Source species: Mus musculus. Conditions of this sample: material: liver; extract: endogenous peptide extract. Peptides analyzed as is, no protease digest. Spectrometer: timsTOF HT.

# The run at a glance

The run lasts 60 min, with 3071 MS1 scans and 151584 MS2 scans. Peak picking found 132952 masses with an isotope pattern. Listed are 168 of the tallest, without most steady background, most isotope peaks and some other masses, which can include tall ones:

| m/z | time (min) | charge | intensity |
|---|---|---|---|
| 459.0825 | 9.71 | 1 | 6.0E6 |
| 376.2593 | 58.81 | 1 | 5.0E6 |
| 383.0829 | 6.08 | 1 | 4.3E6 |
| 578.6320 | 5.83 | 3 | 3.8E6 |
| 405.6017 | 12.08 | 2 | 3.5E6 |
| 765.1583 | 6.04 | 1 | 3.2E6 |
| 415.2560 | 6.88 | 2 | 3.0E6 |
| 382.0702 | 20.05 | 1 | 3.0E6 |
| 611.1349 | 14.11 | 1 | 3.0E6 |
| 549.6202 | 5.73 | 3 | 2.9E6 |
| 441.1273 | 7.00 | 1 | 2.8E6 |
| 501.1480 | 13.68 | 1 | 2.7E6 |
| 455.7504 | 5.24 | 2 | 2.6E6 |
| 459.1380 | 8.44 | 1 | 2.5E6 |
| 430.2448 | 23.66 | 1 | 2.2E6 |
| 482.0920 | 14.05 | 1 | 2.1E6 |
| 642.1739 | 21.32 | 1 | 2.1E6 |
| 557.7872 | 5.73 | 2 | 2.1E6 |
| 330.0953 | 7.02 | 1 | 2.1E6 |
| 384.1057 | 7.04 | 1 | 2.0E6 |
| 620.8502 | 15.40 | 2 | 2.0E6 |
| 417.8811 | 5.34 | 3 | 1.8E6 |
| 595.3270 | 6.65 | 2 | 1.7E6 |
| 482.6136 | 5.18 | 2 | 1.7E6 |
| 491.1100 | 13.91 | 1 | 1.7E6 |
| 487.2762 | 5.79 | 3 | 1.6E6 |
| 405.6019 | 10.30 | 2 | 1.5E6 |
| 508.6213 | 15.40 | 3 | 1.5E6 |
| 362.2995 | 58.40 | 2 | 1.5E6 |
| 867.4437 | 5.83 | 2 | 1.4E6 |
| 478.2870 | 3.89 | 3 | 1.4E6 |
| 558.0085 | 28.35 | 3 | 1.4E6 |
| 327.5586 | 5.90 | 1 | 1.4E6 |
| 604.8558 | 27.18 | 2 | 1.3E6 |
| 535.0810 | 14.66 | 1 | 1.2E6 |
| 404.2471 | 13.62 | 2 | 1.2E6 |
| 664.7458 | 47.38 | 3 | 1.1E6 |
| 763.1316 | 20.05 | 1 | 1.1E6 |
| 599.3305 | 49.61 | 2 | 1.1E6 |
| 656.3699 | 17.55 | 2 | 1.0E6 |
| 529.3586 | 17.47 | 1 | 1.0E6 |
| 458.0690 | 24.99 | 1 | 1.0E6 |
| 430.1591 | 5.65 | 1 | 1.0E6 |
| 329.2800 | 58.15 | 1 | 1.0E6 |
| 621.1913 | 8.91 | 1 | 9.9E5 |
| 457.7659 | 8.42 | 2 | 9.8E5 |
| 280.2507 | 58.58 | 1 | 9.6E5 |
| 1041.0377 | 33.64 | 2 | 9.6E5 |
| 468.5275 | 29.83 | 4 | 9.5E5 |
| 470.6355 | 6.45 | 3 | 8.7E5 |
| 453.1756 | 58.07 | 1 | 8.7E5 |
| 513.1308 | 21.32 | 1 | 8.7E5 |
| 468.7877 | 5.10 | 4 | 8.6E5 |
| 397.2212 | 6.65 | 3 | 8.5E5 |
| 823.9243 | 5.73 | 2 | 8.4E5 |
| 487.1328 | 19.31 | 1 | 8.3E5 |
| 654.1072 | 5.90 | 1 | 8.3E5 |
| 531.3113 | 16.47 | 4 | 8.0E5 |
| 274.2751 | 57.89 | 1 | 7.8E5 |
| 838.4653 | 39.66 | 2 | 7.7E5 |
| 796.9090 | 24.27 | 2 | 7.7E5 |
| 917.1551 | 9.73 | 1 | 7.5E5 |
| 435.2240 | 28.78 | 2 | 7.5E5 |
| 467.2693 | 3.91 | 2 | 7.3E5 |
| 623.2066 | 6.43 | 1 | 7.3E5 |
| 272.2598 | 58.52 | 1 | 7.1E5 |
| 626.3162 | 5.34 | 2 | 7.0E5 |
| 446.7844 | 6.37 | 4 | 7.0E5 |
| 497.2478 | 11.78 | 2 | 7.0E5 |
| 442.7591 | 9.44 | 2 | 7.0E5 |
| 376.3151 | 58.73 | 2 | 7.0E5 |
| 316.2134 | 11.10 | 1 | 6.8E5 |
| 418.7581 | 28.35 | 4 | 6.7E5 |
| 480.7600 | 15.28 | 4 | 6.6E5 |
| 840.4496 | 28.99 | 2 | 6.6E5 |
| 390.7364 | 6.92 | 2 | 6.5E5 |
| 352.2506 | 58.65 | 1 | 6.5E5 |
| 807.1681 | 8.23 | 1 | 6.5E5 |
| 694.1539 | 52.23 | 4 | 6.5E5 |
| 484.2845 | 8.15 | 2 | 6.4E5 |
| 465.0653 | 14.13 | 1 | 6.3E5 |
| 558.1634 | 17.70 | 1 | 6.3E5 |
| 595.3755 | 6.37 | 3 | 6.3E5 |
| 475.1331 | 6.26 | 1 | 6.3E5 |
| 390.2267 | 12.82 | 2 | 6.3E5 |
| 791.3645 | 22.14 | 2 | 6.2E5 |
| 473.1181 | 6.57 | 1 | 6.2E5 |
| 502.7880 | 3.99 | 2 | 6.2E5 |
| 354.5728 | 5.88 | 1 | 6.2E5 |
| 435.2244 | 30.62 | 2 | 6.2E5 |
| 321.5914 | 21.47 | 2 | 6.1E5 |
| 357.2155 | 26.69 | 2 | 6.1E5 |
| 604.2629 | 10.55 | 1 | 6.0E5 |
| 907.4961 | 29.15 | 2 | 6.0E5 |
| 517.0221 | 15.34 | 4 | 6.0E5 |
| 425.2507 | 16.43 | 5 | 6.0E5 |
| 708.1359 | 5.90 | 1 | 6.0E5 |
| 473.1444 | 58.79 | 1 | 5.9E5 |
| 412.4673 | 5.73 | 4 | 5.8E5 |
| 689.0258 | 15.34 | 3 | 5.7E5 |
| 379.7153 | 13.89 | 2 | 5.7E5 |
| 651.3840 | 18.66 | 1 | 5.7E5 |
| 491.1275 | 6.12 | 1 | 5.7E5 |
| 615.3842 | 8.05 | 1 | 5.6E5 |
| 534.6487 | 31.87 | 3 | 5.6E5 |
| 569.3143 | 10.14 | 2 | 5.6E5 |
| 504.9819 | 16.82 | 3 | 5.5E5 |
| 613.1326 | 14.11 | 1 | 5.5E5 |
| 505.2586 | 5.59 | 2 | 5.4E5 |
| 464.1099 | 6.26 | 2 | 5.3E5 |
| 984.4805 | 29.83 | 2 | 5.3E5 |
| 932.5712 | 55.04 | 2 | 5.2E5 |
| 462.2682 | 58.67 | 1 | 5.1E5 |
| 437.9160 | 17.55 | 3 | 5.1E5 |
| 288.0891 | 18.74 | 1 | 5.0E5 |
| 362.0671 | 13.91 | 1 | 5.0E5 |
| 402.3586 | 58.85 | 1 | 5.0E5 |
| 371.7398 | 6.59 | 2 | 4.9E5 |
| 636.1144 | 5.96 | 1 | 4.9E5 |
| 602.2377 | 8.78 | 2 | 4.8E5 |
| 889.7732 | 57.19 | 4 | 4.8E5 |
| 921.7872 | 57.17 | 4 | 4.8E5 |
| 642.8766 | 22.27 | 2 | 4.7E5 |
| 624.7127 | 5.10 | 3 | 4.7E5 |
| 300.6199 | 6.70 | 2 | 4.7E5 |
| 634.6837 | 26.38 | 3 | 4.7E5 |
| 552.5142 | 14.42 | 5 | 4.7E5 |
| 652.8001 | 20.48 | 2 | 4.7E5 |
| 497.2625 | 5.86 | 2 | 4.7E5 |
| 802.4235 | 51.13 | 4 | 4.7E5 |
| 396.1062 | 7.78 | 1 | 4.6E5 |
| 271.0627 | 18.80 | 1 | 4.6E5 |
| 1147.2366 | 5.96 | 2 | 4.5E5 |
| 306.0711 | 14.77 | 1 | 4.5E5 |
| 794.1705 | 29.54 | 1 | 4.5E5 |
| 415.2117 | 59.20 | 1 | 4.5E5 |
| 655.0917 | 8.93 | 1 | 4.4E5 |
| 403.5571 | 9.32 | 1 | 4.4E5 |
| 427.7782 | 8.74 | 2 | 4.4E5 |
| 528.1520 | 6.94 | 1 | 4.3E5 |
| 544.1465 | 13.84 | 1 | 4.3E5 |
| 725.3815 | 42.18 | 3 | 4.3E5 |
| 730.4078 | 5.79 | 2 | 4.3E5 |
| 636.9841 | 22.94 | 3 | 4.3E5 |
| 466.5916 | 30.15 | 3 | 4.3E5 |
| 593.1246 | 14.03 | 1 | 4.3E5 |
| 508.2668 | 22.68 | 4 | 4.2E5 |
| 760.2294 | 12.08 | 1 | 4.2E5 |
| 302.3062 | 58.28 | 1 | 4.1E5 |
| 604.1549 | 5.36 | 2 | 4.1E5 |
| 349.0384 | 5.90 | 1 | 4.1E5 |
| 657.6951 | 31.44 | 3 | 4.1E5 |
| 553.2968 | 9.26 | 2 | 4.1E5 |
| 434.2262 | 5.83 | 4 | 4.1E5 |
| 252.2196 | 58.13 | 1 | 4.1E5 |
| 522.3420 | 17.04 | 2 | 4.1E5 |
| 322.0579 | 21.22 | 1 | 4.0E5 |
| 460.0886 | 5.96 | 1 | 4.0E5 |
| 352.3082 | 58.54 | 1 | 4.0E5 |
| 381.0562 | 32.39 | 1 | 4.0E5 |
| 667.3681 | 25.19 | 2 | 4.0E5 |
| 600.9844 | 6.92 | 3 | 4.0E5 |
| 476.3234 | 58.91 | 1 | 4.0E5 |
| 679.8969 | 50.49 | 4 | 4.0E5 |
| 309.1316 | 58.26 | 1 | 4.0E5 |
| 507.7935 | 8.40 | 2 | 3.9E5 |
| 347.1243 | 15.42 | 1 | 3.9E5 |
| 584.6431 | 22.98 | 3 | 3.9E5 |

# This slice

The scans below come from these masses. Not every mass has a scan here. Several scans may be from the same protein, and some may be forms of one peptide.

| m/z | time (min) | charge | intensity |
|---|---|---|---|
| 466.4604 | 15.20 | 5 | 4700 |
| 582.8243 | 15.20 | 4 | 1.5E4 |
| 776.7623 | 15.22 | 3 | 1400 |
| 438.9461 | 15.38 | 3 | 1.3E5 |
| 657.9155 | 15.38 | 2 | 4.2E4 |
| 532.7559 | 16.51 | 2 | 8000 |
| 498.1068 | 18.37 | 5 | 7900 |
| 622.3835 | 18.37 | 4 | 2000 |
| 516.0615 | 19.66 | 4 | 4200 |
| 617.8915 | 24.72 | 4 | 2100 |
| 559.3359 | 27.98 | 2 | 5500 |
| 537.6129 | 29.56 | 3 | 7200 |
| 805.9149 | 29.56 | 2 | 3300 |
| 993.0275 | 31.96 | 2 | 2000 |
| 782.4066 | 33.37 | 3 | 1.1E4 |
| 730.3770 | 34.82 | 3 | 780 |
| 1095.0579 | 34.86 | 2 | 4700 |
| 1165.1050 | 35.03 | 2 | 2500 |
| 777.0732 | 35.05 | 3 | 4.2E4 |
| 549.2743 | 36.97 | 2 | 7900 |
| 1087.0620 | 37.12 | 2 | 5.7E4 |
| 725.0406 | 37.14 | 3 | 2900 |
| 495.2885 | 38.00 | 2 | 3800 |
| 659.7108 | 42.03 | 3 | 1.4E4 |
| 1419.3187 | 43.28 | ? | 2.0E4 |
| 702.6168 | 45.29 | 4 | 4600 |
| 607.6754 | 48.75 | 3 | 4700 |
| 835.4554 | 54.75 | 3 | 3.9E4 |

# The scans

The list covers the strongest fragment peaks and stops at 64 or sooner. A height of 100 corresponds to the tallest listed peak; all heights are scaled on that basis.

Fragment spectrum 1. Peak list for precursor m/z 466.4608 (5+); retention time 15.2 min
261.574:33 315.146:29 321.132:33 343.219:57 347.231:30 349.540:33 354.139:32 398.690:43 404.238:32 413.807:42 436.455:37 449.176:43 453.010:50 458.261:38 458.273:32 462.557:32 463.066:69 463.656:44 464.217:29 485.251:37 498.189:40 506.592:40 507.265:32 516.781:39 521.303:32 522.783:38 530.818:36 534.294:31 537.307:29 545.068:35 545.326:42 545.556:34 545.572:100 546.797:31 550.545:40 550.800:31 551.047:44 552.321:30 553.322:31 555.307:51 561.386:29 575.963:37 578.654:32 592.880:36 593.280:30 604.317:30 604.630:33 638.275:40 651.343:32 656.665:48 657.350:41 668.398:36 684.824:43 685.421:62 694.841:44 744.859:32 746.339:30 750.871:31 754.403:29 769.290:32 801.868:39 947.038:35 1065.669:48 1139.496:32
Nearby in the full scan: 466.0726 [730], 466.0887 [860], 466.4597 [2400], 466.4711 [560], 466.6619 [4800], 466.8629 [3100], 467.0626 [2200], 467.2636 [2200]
Peak identities: 347.23 y(3) +SKL | 685.42 y(6) +PLQ | 343.22 y(6)(2+) | 578.65 y(14)(3+) | 458.26 b(4) | 668.40 y(6)-17
Proposed peptide: KTEVHESYYKHLKPLQSKL
How sure: 0.60
Competing matches: anything else (0.40)

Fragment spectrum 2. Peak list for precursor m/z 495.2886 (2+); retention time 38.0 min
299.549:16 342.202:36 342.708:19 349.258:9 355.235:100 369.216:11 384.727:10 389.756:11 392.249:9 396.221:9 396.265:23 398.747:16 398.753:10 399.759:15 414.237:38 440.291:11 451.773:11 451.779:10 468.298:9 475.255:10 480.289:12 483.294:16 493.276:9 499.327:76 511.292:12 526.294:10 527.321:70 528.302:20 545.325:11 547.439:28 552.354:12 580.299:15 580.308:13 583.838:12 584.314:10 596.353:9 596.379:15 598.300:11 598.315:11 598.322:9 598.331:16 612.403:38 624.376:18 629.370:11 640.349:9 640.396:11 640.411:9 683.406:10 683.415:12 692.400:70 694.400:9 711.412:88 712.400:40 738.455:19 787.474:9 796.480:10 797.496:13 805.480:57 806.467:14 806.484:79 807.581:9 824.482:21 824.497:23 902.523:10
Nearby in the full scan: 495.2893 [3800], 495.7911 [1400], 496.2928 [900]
Peak identities: 392.25 y(3) +LLF | 692.40 y(6) +GKD | 805.48 y(7) +L | 902.52 y(8) +P | 451.77 y(8)(2+) | 483.29 b(5) | 598.32 b(6) +D | 711.41 b(7) +L | 824.48 b(8) +L | 787.47 y(7)-18 | 580.31 b(6)-18 | 806.48 b(8)-18 | 683.42 a(7) | 342.20 int(DLL) | 396.27 int(PLGK) | 414.24 int(LGKD) | 511.29 int(PLGKD) | 624.38 int(PLGKDL)
Proposed peptide: SPLGKDLLF
How sure: 0.99

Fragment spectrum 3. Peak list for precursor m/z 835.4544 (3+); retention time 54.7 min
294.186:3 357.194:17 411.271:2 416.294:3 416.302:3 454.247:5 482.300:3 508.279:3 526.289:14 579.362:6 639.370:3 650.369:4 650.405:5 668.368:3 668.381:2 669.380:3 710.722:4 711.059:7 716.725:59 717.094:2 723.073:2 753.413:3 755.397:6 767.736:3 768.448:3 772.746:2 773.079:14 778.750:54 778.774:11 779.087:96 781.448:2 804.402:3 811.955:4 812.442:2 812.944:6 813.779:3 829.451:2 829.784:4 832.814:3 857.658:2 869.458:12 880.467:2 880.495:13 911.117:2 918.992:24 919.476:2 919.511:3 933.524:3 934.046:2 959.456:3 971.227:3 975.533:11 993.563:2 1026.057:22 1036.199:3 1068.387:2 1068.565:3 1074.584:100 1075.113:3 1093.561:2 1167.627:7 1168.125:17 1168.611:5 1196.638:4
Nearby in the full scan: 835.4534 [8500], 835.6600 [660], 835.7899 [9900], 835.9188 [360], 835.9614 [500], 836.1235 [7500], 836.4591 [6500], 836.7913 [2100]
Peak identities: 416.29 y(3) +KLR | 579.36 y(4) +Y | 650.41 y(5) +A | 880.50 y(7) +TE | 993.56 y(8) +L | 755.40 y(13)(2+) | 811.96 y(14)(2+) +I | 869.46 y(15)(2+) +D | 918.99 y(16)(2+) +V | 975.53 y(17)(2+) +L | 1026.06 y(18)(2+) +T | 1074.58 y(19)(2+) +P | 716.73 y(19)(3+) | 1167.63 y(20)(2+) +W | 778.75 y(20)(3+) | 357.19 b(3) +AVW | 454.25 b(4) +P | 668.38 b(6) +TL | 1196.64 b(11) | 650.37 b(6)-18 | 829.45 p-18(3+) | 829.78 p-17(3+) | 526.29 int(PTLVD) | 639.37 int(PTLVDI) | 779.09 y(20)(3+) M+1 | 1168.13 y(20)(2+) M+1
Proposed peptide: AVWPTLVDINSLDSLTEAYKLR
How sure: 0.99

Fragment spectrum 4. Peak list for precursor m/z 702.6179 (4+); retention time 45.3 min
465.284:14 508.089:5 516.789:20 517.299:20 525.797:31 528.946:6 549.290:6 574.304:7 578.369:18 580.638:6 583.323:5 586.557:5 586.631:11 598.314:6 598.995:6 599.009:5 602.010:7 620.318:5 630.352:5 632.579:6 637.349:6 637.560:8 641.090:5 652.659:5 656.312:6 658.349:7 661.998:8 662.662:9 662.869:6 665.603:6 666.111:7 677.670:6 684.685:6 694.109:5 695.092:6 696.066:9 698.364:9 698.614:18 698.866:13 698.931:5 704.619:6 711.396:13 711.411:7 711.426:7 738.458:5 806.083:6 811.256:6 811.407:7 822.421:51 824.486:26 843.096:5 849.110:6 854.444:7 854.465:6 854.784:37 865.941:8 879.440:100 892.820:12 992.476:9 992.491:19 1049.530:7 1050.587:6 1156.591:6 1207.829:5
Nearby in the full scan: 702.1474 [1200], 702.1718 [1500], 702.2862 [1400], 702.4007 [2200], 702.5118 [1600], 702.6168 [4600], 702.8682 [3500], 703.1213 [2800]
Peak identities: 711.41 y(6) | 824.49 y(7) +L | 1050.59 y(9) +PE | 525.80 y(9)(2+) | 698.36 b(12)(2+) | 822.42 b(14)(2+) +TF | 879.44 b(15)(2+) +N | 586.63 b(15)(3+) | 992.49 b(17)(2+) +PE | 662.00 b(17)(3+) | 854.44 b(22)(3+) | 516.79 y(9)-18(2+) | 574.30 y(10)-17(2+) | 465.28 int(LITH) | 698.87 b(12)(2+) M+1
Proposed peptide: (+42.01)-MNPDLRKERAAATFNPELITHILD
How sure: 0.90

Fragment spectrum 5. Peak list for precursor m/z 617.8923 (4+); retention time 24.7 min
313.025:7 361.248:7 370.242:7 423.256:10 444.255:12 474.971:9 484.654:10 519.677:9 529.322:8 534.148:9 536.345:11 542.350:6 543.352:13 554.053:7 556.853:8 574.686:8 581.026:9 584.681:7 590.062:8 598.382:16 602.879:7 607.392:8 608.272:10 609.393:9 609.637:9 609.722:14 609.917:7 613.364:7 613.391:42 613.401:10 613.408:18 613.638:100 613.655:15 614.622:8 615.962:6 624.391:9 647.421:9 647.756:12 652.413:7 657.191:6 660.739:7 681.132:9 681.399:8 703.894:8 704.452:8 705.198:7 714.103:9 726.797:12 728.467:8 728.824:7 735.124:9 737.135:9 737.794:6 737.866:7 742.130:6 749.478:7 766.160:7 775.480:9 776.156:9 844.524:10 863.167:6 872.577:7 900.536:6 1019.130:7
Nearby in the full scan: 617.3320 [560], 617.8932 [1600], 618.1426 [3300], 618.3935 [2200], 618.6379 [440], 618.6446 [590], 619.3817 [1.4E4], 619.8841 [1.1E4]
Peak identities: 361.25 y(3) +ITK | 844.52 y(7) | 543.35 y(9)(2+) +IK | 609.72 y(15)(3+) | 647.42 y(16)(3+) +I | 728.47 y(18)(3+) +KD | 766.16 y(19)(3+) +L | 542.35 b(14)(3+) | 660.74 b(17)(3+) +NIQ | 1019.13 y(17)-18(2+) | 613.39 p-18(4+) | 613.64 p-17(4+) | 647.76 y(16)(3+) M+1
Proposed peptide: ATLKDITRRLKSIKNIQKITK
How sure: 0.90

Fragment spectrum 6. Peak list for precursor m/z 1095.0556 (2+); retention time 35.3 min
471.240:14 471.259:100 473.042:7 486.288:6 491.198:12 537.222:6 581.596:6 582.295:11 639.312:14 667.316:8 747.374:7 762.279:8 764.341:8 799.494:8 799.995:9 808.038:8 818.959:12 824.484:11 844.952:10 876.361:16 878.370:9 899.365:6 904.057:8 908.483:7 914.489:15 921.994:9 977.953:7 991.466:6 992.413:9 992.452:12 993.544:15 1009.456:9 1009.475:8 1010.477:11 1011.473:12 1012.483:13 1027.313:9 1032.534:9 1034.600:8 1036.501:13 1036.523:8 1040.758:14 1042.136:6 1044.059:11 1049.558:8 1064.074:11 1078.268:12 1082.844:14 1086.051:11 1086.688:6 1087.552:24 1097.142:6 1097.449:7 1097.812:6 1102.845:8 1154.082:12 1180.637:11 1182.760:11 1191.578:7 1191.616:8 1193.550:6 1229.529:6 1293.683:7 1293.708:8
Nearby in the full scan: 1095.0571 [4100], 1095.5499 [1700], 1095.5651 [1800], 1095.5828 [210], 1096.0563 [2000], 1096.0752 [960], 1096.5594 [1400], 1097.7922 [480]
Peak identities: 471.26 y(4) | 1180.64 y(10) | 667.32 b(6) | 1009.48 b(9) +NDL | 1193.55 b(11) +PS | 1036.52 b(18)(2+) | 582.30 y(5)-17 | 764.34 b(7)-17 | 878.37 b(8)-18 | 991.47 b(9)-18 | 992.45 b(9)-17 | 1086.05 p-18(2+)
Proposed peptide: GM(+15.99)VSYLNDLPSQRIQPQQV
How sure: 0.90

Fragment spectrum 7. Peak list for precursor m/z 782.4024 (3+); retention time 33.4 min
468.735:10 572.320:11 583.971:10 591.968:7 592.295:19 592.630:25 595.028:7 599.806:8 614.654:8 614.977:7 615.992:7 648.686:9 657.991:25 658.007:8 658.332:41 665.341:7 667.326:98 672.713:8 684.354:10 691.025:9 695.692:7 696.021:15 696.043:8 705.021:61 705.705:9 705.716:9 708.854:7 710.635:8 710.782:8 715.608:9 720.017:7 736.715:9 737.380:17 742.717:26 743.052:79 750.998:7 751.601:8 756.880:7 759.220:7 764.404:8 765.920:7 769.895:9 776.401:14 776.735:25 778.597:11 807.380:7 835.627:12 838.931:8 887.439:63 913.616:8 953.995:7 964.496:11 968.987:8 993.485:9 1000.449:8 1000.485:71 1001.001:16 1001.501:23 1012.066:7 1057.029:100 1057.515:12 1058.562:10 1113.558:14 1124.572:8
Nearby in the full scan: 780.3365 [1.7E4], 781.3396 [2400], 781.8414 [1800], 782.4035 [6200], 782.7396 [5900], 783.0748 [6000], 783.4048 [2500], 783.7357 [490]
Peak identities: 572.32 y(5) | 599.81 b(9)(2+) | 756.88 b(13)(2+) | 887.44 b(15)(2+) +FN | 1000.49 b(17)(2+) +PE | 1057.03 b(18)(2+) +L | 1113.56 b(19)(2+) +I | 1058.56 y(10)-18 | 776.40 p-18(3+) | 776.74 p-17(3+)
Proposed peptide: (+42.01)-M(+15.99)NPDLRKERAAATFNPELIT
How sure: 0.90

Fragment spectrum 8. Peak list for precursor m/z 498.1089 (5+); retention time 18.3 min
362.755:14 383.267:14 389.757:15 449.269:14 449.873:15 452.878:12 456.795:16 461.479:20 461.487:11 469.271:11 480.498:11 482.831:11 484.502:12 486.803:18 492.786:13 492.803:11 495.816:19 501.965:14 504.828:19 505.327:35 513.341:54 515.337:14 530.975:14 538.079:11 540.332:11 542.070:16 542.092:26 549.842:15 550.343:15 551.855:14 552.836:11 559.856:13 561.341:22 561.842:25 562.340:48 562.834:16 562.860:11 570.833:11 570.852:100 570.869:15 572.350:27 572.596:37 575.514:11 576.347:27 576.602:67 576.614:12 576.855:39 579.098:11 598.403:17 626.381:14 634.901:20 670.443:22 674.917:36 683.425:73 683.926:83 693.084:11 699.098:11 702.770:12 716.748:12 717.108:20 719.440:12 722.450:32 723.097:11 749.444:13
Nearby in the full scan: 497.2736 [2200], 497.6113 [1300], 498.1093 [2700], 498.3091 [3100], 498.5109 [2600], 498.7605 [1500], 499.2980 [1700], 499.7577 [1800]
Peak identities: 456.80 y(7)(2+) | 513.34 y(8)(2+) +I | 570.85 y(9)(2+) +D | 634.90 y(10)(2+) +K | 683.43 y(11)(2+) +P | 722.45 y(18)(3+) | 495.82 b(9)(2+) | 561.34 b(10)(2+) +M | 504.83 y(8)-17(2+) | 561.84 y(9)-18(2+) | 562.34 y(9)-17(2+) | 626.38 y(10)-17(2+) | 674.92 y(11)-17(2+) | 486.80 b(9)-18(2+) | 683.93 y(11)(2+) M+1
Proposed peptide: AIHAKRVTIMPKDIQLARRIR
How sure: 0.90

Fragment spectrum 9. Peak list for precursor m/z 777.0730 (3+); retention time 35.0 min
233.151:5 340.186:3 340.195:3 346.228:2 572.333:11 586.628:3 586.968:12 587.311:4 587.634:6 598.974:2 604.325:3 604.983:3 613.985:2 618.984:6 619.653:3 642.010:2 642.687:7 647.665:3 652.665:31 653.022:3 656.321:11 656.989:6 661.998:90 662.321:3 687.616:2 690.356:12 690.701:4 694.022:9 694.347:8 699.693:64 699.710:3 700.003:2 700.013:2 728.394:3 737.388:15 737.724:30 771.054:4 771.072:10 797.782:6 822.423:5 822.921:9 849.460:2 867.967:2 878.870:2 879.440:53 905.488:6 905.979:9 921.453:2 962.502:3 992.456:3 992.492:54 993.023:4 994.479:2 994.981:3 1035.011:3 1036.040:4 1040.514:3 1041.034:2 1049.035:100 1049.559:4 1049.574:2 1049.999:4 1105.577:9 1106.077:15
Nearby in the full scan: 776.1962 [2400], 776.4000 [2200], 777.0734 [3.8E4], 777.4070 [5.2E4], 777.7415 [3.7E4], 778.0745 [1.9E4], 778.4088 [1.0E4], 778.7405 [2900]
Against scan 7, this peptide measures about 15.99 Da lighter. Shared peaks include scan 7's y(5). Moved by the same mass, divided by the ion's charge: scan 7's b(15)(2+) to 879.44, b(17)(2+) to 992.49, b(18)(2+) to 1049.04, b(19)(2+) to 1105.58.
Peak identities: 233.15 y(2) +IT | 572.33 y(5) +PEL | 822.42 b(14)(2+) | 879.44 b(15)(2+) +N | 992.49 b(17)(2+) +PE | 1049.04 b(18)(2+) +L | 1105.58 b(19)(2+) +I | 1040.51 b(18)-17(2+) | 771.07 p-18(3+) | 340.19 int(PEL) | 822.92 b(14)(2+) M+1 | 1106.08 b(19)(2+) M+1
Proposed peptide: (+42.01)-MNPDLRKERAAATFNPELIT
How sure: 0.90

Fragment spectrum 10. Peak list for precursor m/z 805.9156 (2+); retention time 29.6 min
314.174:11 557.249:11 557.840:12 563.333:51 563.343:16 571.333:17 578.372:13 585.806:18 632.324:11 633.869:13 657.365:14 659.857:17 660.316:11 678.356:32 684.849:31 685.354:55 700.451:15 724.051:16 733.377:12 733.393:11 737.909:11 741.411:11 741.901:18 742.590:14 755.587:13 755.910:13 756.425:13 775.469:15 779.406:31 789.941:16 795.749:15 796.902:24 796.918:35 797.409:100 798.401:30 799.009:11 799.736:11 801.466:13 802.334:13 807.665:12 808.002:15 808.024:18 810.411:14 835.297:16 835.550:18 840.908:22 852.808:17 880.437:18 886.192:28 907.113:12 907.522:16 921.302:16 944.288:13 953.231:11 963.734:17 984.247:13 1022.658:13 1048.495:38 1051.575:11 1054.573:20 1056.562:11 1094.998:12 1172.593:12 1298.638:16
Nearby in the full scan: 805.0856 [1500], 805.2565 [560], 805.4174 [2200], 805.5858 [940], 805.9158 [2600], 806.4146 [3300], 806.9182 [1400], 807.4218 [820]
Peak identities: 563.33 y(4) | 678.36 y(5) +D | 779.41 y(6) +T | 1054.57 y(8) +FK | 684.85 y(11)(2+) +AQD | 314.17 b(3) +EIA | 557.25 b(5) +QD | 1048.50 b(9) | 796.90 p-18(2+) | 797.41 p-17(2+)
Proposed peptide: EIAQDFKTDLRFQ
How sure: 0.99

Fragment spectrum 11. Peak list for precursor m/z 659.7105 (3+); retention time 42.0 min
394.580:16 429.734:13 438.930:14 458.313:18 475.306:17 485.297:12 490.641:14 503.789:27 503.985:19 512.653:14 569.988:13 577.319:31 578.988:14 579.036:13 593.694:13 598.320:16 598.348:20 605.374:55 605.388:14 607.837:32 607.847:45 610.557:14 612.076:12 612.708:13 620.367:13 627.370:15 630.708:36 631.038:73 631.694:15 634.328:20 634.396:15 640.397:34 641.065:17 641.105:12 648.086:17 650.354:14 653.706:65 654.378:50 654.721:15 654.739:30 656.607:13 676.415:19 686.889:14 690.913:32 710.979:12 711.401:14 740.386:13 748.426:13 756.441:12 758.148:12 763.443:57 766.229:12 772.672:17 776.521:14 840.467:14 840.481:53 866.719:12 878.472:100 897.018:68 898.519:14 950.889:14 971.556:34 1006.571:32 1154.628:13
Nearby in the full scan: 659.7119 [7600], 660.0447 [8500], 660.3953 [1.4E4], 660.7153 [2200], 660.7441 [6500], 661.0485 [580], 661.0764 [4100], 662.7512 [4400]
Peak identities: 458.31 y(4) | 605.37 y(5) +F | 676.42 y(6) +A | 763.44 y(7) +S | 878.47 y(8) +D | 1006.57 y(9) +K | 503.79 y(9)(2+) | 577.32 y(10)(2+) +F | 840.48 y(15)(2+) | 897.02 y(16)(2+) +L | 598.35 y(16)(3+) | 598.32 b(6) | 711.40 b(7) +L | 971.56 b(9) +LF | 607.85 b(11)(2+) +KD | 686.89 b(13)(2+) +SA | 653.71 p-18(3+)
Proposed peptide: SPLGKDLLFKDSAFGLLR
How sure: 0.99

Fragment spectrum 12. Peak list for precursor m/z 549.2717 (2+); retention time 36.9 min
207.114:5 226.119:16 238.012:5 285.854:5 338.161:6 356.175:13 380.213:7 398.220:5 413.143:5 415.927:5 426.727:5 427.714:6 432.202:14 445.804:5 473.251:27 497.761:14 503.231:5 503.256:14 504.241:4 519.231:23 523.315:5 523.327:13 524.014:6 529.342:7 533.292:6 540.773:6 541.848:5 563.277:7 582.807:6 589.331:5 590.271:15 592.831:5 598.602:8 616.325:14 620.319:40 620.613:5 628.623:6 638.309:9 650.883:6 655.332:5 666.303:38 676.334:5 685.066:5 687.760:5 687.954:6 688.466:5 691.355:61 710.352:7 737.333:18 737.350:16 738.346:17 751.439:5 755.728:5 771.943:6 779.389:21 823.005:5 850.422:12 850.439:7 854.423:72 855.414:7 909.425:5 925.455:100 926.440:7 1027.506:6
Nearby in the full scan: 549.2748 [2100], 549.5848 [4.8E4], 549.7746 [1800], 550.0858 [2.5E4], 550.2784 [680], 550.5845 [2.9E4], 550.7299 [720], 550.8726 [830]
Peak identities: 473.25 y(4) | 620.32 y(5) +F | 691.36 y(6) +A | 854.42 y(7) +Y | 427.71 y(7)(2+) | 925.46 y(8) +A | 909.43 b(8) | 226.12 b(3)-18 | 398.22 int(HFL) | 432.20 int(FHF) | 519.23 int(YAFH)
Proposed peptide: ATAYAFHFLG
How sure: 0.90

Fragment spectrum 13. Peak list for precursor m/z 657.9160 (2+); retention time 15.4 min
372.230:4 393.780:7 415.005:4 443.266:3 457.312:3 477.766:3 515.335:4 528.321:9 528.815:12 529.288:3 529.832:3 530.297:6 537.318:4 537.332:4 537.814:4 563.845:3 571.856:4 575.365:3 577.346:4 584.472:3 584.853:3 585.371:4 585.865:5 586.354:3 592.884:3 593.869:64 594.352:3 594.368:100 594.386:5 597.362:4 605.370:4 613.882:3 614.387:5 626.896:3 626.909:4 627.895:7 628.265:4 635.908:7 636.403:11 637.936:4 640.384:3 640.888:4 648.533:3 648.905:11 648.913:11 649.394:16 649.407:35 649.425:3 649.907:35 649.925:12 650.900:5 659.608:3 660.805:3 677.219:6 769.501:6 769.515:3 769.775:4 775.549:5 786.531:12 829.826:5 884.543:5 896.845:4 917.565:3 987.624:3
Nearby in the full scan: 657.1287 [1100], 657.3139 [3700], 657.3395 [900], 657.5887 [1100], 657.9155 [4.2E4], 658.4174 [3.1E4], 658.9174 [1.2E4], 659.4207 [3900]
Peak identities: 786.53 y(6) | 515.34 y(8)(2+) +KD | 529.29 b(5) | 528.32 b(9)(2+) | 584.85 b(10)(2+) +L | 769.50 y(6)-17 | 884.54 y(7)-17 | 613.88 y(10)-17(2+) | 648.91 p-18(2+) | 649.41 p-17(2+) | 649.91 p-17(2+) M+1
Proposed peptide: ATLKDITRRLK
How sure: 0.90

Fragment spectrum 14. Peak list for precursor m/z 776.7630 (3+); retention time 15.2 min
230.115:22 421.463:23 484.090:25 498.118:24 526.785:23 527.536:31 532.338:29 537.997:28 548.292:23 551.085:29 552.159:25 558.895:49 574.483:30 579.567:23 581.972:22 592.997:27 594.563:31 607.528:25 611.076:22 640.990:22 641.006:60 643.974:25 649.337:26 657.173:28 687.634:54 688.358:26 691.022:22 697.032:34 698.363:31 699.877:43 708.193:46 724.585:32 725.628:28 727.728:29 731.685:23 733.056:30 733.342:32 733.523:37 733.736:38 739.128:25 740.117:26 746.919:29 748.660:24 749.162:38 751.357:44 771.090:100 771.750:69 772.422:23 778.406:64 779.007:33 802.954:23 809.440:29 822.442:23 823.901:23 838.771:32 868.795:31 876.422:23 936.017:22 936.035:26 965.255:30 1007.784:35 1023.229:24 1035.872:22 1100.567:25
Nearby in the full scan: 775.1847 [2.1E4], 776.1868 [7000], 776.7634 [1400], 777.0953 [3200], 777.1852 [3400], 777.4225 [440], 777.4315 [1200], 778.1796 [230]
Peak identities: 532.34 y(9)(2+) | 802.95 y(13)(2+) | 936.02 y(15)(2+) +HE | 822.44 b(13)(2+) | 771.09 p-17(3+)
Proposed peptide: KTEVHESYYKHLKPLQSKL
How sure: 0.60
Competing matches: anything else (0.40)

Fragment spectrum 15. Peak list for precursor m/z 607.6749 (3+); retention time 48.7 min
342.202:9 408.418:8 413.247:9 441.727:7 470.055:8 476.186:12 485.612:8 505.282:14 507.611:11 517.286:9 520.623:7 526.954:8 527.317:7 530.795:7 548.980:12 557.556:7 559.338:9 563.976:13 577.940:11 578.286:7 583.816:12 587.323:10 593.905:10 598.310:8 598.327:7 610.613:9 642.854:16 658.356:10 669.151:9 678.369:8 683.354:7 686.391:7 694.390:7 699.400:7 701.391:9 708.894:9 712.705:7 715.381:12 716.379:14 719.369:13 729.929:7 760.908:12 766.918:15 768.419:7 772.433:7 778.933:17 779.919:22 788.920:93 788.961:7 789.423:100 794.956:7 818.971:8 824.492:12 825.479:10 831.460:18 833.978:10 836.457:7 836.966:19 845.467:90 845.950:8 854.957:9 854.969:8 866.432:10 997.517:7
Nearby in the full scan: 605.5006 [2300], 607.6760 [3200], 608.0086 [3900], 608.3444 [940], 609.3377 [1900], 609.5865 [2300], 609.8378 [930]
Peak identities: 997.52 y(9) | 818.97 y(15)(2+) | 598.33 b(6) | 824.49 b(8) +LL | 788.92 b(15)(2+) | 845.47 b(16)(2+) +L | 694.39 b(7)-17 | 642.85 b(12)-17(2+) | 678.37 b(13)-17(2+) | 779.92 b(15)-18(2+) | 836.46 b(16)-18(2+) | 836.97 b(16)-17(2+) | 342.20 int(DLL) | 789.42 b(15)(2+) M+1
Proposed peptide: SPLGKDLLFKDSAFGLL
How sure: 0.90

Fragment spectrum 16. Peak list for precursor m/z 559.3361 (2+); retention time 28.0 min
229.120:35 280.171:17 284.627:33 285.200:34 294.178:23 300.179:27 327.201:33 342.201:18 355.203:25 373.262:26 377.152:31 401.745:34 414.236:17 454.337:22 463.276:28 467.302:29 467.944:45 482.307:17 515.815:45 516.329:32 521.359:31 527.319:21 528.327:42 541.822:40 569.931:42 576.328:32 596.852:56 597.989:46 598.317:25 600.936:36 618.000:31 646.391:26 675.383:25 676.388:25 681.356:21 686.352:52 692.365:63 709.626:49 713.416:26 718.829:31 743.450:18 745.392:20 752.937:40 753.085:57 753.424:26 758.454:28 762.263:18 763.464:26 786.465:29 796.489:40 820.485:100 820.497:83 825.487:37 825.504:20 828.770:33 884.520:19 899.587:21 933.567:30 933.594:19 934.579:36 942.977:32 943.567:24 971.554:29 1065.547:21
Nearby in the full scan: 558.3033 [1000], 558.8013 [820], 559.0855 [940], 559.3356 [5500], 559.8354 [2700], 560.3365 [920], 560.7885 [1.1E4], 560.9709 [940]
Relative to scan 2, the neutral mass is about 128.10 Da heavier. Shared peaks include that scan's b(6). Shifted by that mass, divided by the ion's charge: that scan's y(6) to 820.50 (y(7) here), y(7) to 933.57 (y(8) here), y(8)(2+) to 515.82 (y(9)(2+) here).
Peak identities: 294.18 y(2) +FK | 763.46 y(6) | 820.50 y(7) +G | 933.57 y(8) +L | 515.82 y(9)(2+) +P | 355.20 b(4) | 598.32 b(6) +KD | 971.55 b(9) +LLF | 401.75 y(7)-18(2+) | 280.17 b(3)-18 | 327.20 a(4)
Proposed peptide: SPLGKDLLFK
How sure: 0.99

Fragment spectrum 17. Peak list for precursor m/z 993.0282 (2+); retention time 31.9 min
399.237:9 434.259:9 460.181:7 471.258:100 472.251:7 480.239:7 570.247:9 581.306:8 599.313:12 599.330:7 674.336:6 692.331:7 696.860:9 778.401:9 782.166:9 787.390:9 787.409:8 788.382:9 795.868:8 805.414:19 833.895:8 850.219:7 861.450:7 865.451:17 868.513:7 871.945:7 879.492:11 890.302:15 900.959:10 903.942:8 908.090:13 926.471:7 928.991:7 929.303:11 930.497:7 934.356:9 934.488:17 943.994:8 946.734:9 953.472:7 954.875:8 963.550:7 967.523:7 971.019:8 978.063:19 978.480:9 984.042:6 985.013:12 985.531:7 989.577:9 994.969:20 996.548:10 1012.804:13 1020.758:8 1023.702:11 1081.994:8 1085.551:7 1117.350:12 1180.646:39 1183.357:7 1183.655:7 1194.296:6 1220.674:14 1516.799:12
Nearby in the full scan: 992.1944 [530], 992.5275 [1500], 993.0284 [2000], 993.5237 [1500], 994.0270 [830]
Relative to scan 6, the neutral mass is about 204.05 Da lighter. The peaks in common include that scan's y(4) and y(10). Shifted by that mass, divided by the ion's charge: scan 6's b(9) to 805.41 (b(7) here), b(18)(2+) to 934.49 (b(16)(2+) here).
Peak identities: 471.26 y(4) | 599.31 y(5) +Q | 868.51 y(7) +RI | 996.55 y(8) +Q | 1180.65 y(10) +PS | 692.33 b(6) | 805.41 b(7) +L | 934.49 b(16)(2+) | 787.39 b(7)-18 | 788.38 b(7)-17 | 861.45 b(15)-18(2+)
Proposed peptide: VSYLNDLPSQRIQPQQV
How sure: 0.90

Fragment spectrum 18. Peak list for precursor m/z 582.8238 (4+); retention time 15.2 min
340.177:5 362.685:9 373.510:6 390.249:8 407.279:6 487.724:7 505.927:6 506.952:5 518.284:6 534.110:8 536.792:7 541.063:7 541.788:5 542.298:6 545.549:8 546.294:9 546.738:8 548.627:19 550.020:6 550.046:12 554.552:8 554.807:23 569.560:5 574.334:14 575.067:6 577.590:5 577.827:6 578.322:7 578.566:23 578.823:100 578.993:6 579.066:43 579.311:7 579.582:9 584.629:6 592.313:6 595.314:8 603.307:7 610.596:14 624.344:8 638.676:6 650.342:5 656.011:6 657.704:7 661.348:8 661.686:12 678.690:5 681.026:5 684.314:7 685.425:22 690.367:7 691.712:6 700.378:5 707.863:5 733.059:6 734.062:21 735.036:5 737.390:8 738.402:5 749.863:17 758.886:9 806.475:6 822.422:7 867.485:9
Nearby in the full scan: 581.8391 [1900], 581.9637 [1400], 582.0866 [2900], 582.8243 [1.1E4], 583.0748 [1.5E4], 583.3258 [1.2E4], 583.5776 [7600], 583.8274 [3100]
Peak identities: 685.43 y(6) | 867.49 y(14)(2+) | 624.34 y(15)(3+) +H | 700.38 y(17)(3+) +EV | 734.06 y(18)(3+) +T | 595.31 b(5) | 362.69 b(6)(2+) +E | 487.72 b(8)(2+) +SY | 505.93 b(12)(3+) | 822.42 b(13)(2+) +K | 548.63 b(13)(3+) | 661.35 b(16)(3+) +PLQ | 690.37 b(17)(3+) +S | 733.06 b(18)(3+) +K | 749.86 b(12)-17(2+) | 578.32 p-18(4+) | 578.57 p-17(4+) | 661.69 b(16)(3+) M+1
Proposed peptide: KTEVHESYYKHLKPLQSKL
How sure: 0.99

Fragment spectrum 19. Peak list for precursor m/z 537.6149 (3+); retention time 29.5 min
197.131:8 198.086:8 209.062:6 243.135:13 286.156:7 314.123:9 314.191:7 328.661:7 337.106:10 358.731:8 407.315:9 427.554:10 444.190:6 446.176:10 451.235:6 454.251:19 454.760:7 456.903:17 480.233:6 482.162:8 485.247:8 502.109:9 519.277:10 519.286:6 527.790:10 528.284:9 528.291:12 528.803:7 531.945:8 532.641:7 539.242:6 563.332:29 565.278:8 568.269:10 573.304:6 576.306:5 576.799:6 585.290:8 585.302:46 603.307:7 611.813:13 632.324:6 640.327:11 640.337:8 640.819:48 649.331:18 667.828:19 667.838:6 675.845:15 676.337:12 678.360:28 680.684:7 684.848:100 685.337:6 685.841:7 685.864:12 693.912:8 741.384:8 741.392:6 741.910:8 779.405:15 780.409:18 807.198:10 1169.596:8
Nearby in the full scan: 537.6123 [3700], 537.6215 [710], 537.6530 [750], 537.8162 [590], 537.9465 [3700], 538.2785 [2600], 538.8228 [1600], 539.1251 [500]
Same neutral mass as scan 10, at another charge and at about the same time. The peaks in common include scan 10's y(4), y(5), y(6) and y(11)(2+).
Peak identities: 563.33 y(4) | 678.36 y(5) +D | 779.41 y(6) +T | 454.25 y(7)(2+) +K | 527.79 y(8)(2+) +F | 1169.60 y(9) +D | 585.30 y(9)(2+) | 649.33 y(10)(2+) +Q | 684.85 y(11)(2+) +A | 456.90 y(11)(3+) | 741.39 y(12)(2+) +I | 243.14 b(2) +EI | 519.28 y(8)-17(2+) | 640.33 y(10)-18(2+) | 640.82 y(10)-17(2+) | 675.85 y(11)-18(2+) | 676.34 y(11)-17(2+) | 539.24 b(5)-18 | 528.29 y(8)(2+) M+1
Proposed peptide: EIAQDFKTDLRFQ
How sure: 0.99

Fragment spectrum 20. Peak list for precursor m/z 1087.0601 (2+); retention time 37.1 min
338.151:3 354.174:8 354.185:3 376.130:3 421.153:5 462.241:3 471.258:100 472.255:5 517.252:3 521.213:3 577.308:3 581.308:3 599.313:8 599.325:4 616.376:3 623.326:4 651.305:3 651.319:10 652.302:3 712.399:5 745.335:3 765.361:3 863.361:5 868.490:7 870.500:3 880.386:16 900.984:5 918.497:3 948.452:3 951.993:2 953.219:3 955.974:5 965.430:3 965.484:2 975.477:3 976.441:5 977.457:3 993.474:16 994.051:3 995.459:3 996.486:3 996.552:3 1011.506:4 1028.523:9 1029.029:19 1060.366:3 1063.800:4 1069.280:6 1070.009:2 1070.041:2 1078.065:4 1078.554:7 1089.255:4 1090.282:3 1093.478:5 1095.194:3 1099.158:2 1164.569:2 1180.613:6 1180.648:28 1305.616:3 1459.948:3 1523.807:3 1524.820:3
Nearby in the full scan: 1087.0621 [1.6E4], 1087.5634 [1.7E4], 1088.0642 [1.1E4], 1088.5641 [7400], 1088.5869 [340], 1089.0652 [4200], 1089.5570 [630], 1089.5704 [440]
Against scan 6, the neutral mass is about 15.99 Da lighter. The peaks in common include scan 6's y(4) and y(10). Moved by the same mass, divided by the ion's charge: that scan's b(6) to 651.32, b(9) to 993.47, b(18)(2+) to 1028.52.
Peak identities: 471.26 y(4) | 599.31 y(5) +Q | 712.40 y(6) +I | 868.49 y(7) +R | 996.55 y(8) +Q | 1180.65 y(10) +PS | 651.32 b(6) | 765.36 b(7) +N | 880.39 b(8) +D | 993.47 b(9) +L | 1305.62 b(12) +PSQ | 1028.52 b(18)(2+) | 863.36 b(8)-17 | 975.48 b(9)-18 | 976.44 b(9)-17 | 955.97 b(17)-17(2+) | 623.33 a(6) | 965.48 a(9) | 1078.07 p-18(2+) | 1078.55 p-17(2+) | 1029.03 b(18)(2+) M+1
Proposed peptide: GMVSYLNDLPSQRIQPQQV
How sure: 0.99

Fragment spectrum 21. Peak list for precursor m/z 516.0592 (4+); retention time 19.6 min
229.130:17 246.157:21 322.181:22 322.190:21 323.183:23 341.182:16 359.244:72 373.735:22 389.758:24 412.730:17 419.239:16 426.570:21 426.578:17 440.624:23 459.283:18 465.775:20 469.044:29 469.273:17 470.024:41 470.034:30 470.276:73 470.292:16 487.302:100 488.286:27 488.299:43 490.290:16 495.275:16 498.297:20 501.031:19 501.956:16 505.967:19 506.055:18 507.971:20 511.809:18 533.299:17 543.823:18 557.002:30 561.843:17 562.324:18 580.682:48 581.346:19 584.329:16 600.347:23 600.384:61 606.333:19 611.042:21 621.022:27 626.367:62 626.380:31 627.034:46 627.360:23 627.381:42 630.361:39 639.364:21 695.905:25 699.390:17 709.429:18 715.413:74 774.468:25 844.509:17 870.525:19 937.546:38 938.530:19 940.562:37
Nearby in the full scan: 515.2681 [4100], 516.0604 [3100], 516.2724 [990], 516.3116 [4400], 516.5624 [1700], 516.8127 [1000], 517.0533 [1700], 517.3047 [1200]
Peak identities: 246.16 y(2) +AR | 359.24 y(3) +L | 487.30 y(4) +Q | 600.38 y(5) +I | 715.41 y(6) +D | 940.56 y(8) +PK | 557.00 y(14)(3+) | 870.53 y(15)(2+) +A | 580.68 y(15)(3+) | 626.37 y(16)(3+) +H | 470.03 y(16)(4+) | 322.19 b(3) +AIH | 229.13 y(2)-17 | 470.28 y(4)-17 | 584.33 y(10)-17(2+) | 511.81 p-17(4+) | 341.18 int(PKD)
Proposed peptide: AIHAKRVTIMPKDIQLAR
How sure: 0.99

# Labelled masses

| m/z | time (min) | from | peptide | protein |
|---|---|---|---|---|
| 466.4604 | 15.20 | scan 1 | KTEVHESYYKHLKPLQSKL (uncertain) | Acox1, if the peptide is right |
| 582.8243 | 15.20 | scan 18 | KTEVHESYYKHLKPLQSKL | Acox1 |
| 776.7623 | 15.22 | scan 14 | KTEVHESYYKHLKPLQSKL (uncertain) | Acox1, if the peptide is right |
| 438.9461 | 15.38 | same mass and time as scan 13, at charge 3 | ATLKDITRRLK | Atp5f1c |
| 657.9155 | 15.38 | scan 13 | ATLKDITRRLK | Atp5f1c |
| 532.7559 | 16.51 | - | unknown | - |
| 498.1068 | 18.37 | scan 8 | AIHAKRVTIMPKDIQLARRIR | H3-3a (or a close relative) |
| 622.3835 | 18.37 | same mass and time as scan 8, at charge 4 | AIHAKRVTIMPKDIQLARRIR | H3-3a (or a close relative) |
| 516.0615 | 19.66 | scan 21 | AIHAKRVTIMPKDIQLAR | H3-3a (or a close relative) |
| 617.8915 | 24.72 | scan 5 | ATLKDITRRLKSIKNIQKITK | Atp5f1c |
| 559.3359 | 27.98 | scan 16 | SPLGKDLLFK | Tf |
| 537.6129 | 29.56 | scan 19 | EIAQDFKTDLRFQ | H3-3a (or a close relative) |
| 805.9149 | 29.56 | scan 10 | EIAQDFKTDLRFQ | H3-3a (or a close relative) |
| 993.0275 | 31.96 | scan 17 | VSYLNDLPSQRIQPQQV | Acox1 |
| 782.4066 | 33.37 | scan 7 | (+42.01)-M(+15.99)NPDLRKERAAATFNPELIT | Acox1 |
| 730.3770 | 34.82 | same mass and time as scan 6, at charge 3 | GM(+15.99)VSYLNDLPSQRIQPQQV | Acox1 |
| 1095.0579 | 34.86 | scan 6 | GM(+15.99)VSYLNDLPSQRIQPQQV | Acox1 |
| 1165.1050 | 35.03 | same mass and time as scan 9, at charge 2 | (+42.01)-MNPDLRKERAAATFNPELIT | Acox1 |
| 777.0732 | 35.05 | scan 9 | (+42.01)-MNPDLRKERAAATFNPELIT | Acox1 |
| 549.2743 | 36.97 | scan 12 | ATAYAFHFLG | Acox1 |
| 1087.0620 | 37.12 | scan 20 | GMVSYLNDLPSQRIQPQQV | Acox1 |
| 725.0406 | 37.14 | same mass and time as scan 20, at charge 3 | GMVSYLNDLPSQRIQPQQV | Acox1 |
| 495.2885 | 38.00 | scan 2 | SPLGKDLLF | Tf |
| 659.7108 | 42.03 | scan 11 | SPLGKDLLFKDSAFGLLR | Tf |
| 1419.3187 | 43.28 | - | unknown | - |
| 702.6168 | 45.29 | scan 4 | (+42.01)-MNPDLRKERAAATFNPELITHILD | Acox1 |
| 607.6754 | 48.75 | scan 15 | SPLGKDLLFKDSAFGLL | Tf |
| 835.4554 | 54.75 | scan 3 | AVWPTLVDINSLDSLTEAYKLR | Acox1 |

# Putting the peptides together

- Scans 2, 11, 15 and 16: 4 peptides of Serotransferrin (Tf, Q921I1). These scans cover residues 306-323 of its 697 residues.
- Scans 3, 4, 6, 7, 9, 12, 17, 18 and 20: 7 peptides of Peroxisomal acyl-coenzyme A oxidase 1 (Acox1, Q9R0H0). These scans cover residues 1-24, 336-345, 450-490 and 643-661 of its 661 residues. Scans 1 and 14 may belong here too.
- Scans 5 and 13: 2 peptides of ATP synthase F(1) complex subunit gamma, mitochondrial (Atp5f1c, Q91VR2). These scans cover residues 26-46 of its 298 residues.
- Scans 8, 10, 19 and 21: 3 peptides of Histone H3.3 (H3-3a, P84244). These scans cover residues 74-86 and 112-132 of its 136 residues. Each could also come from a close relative.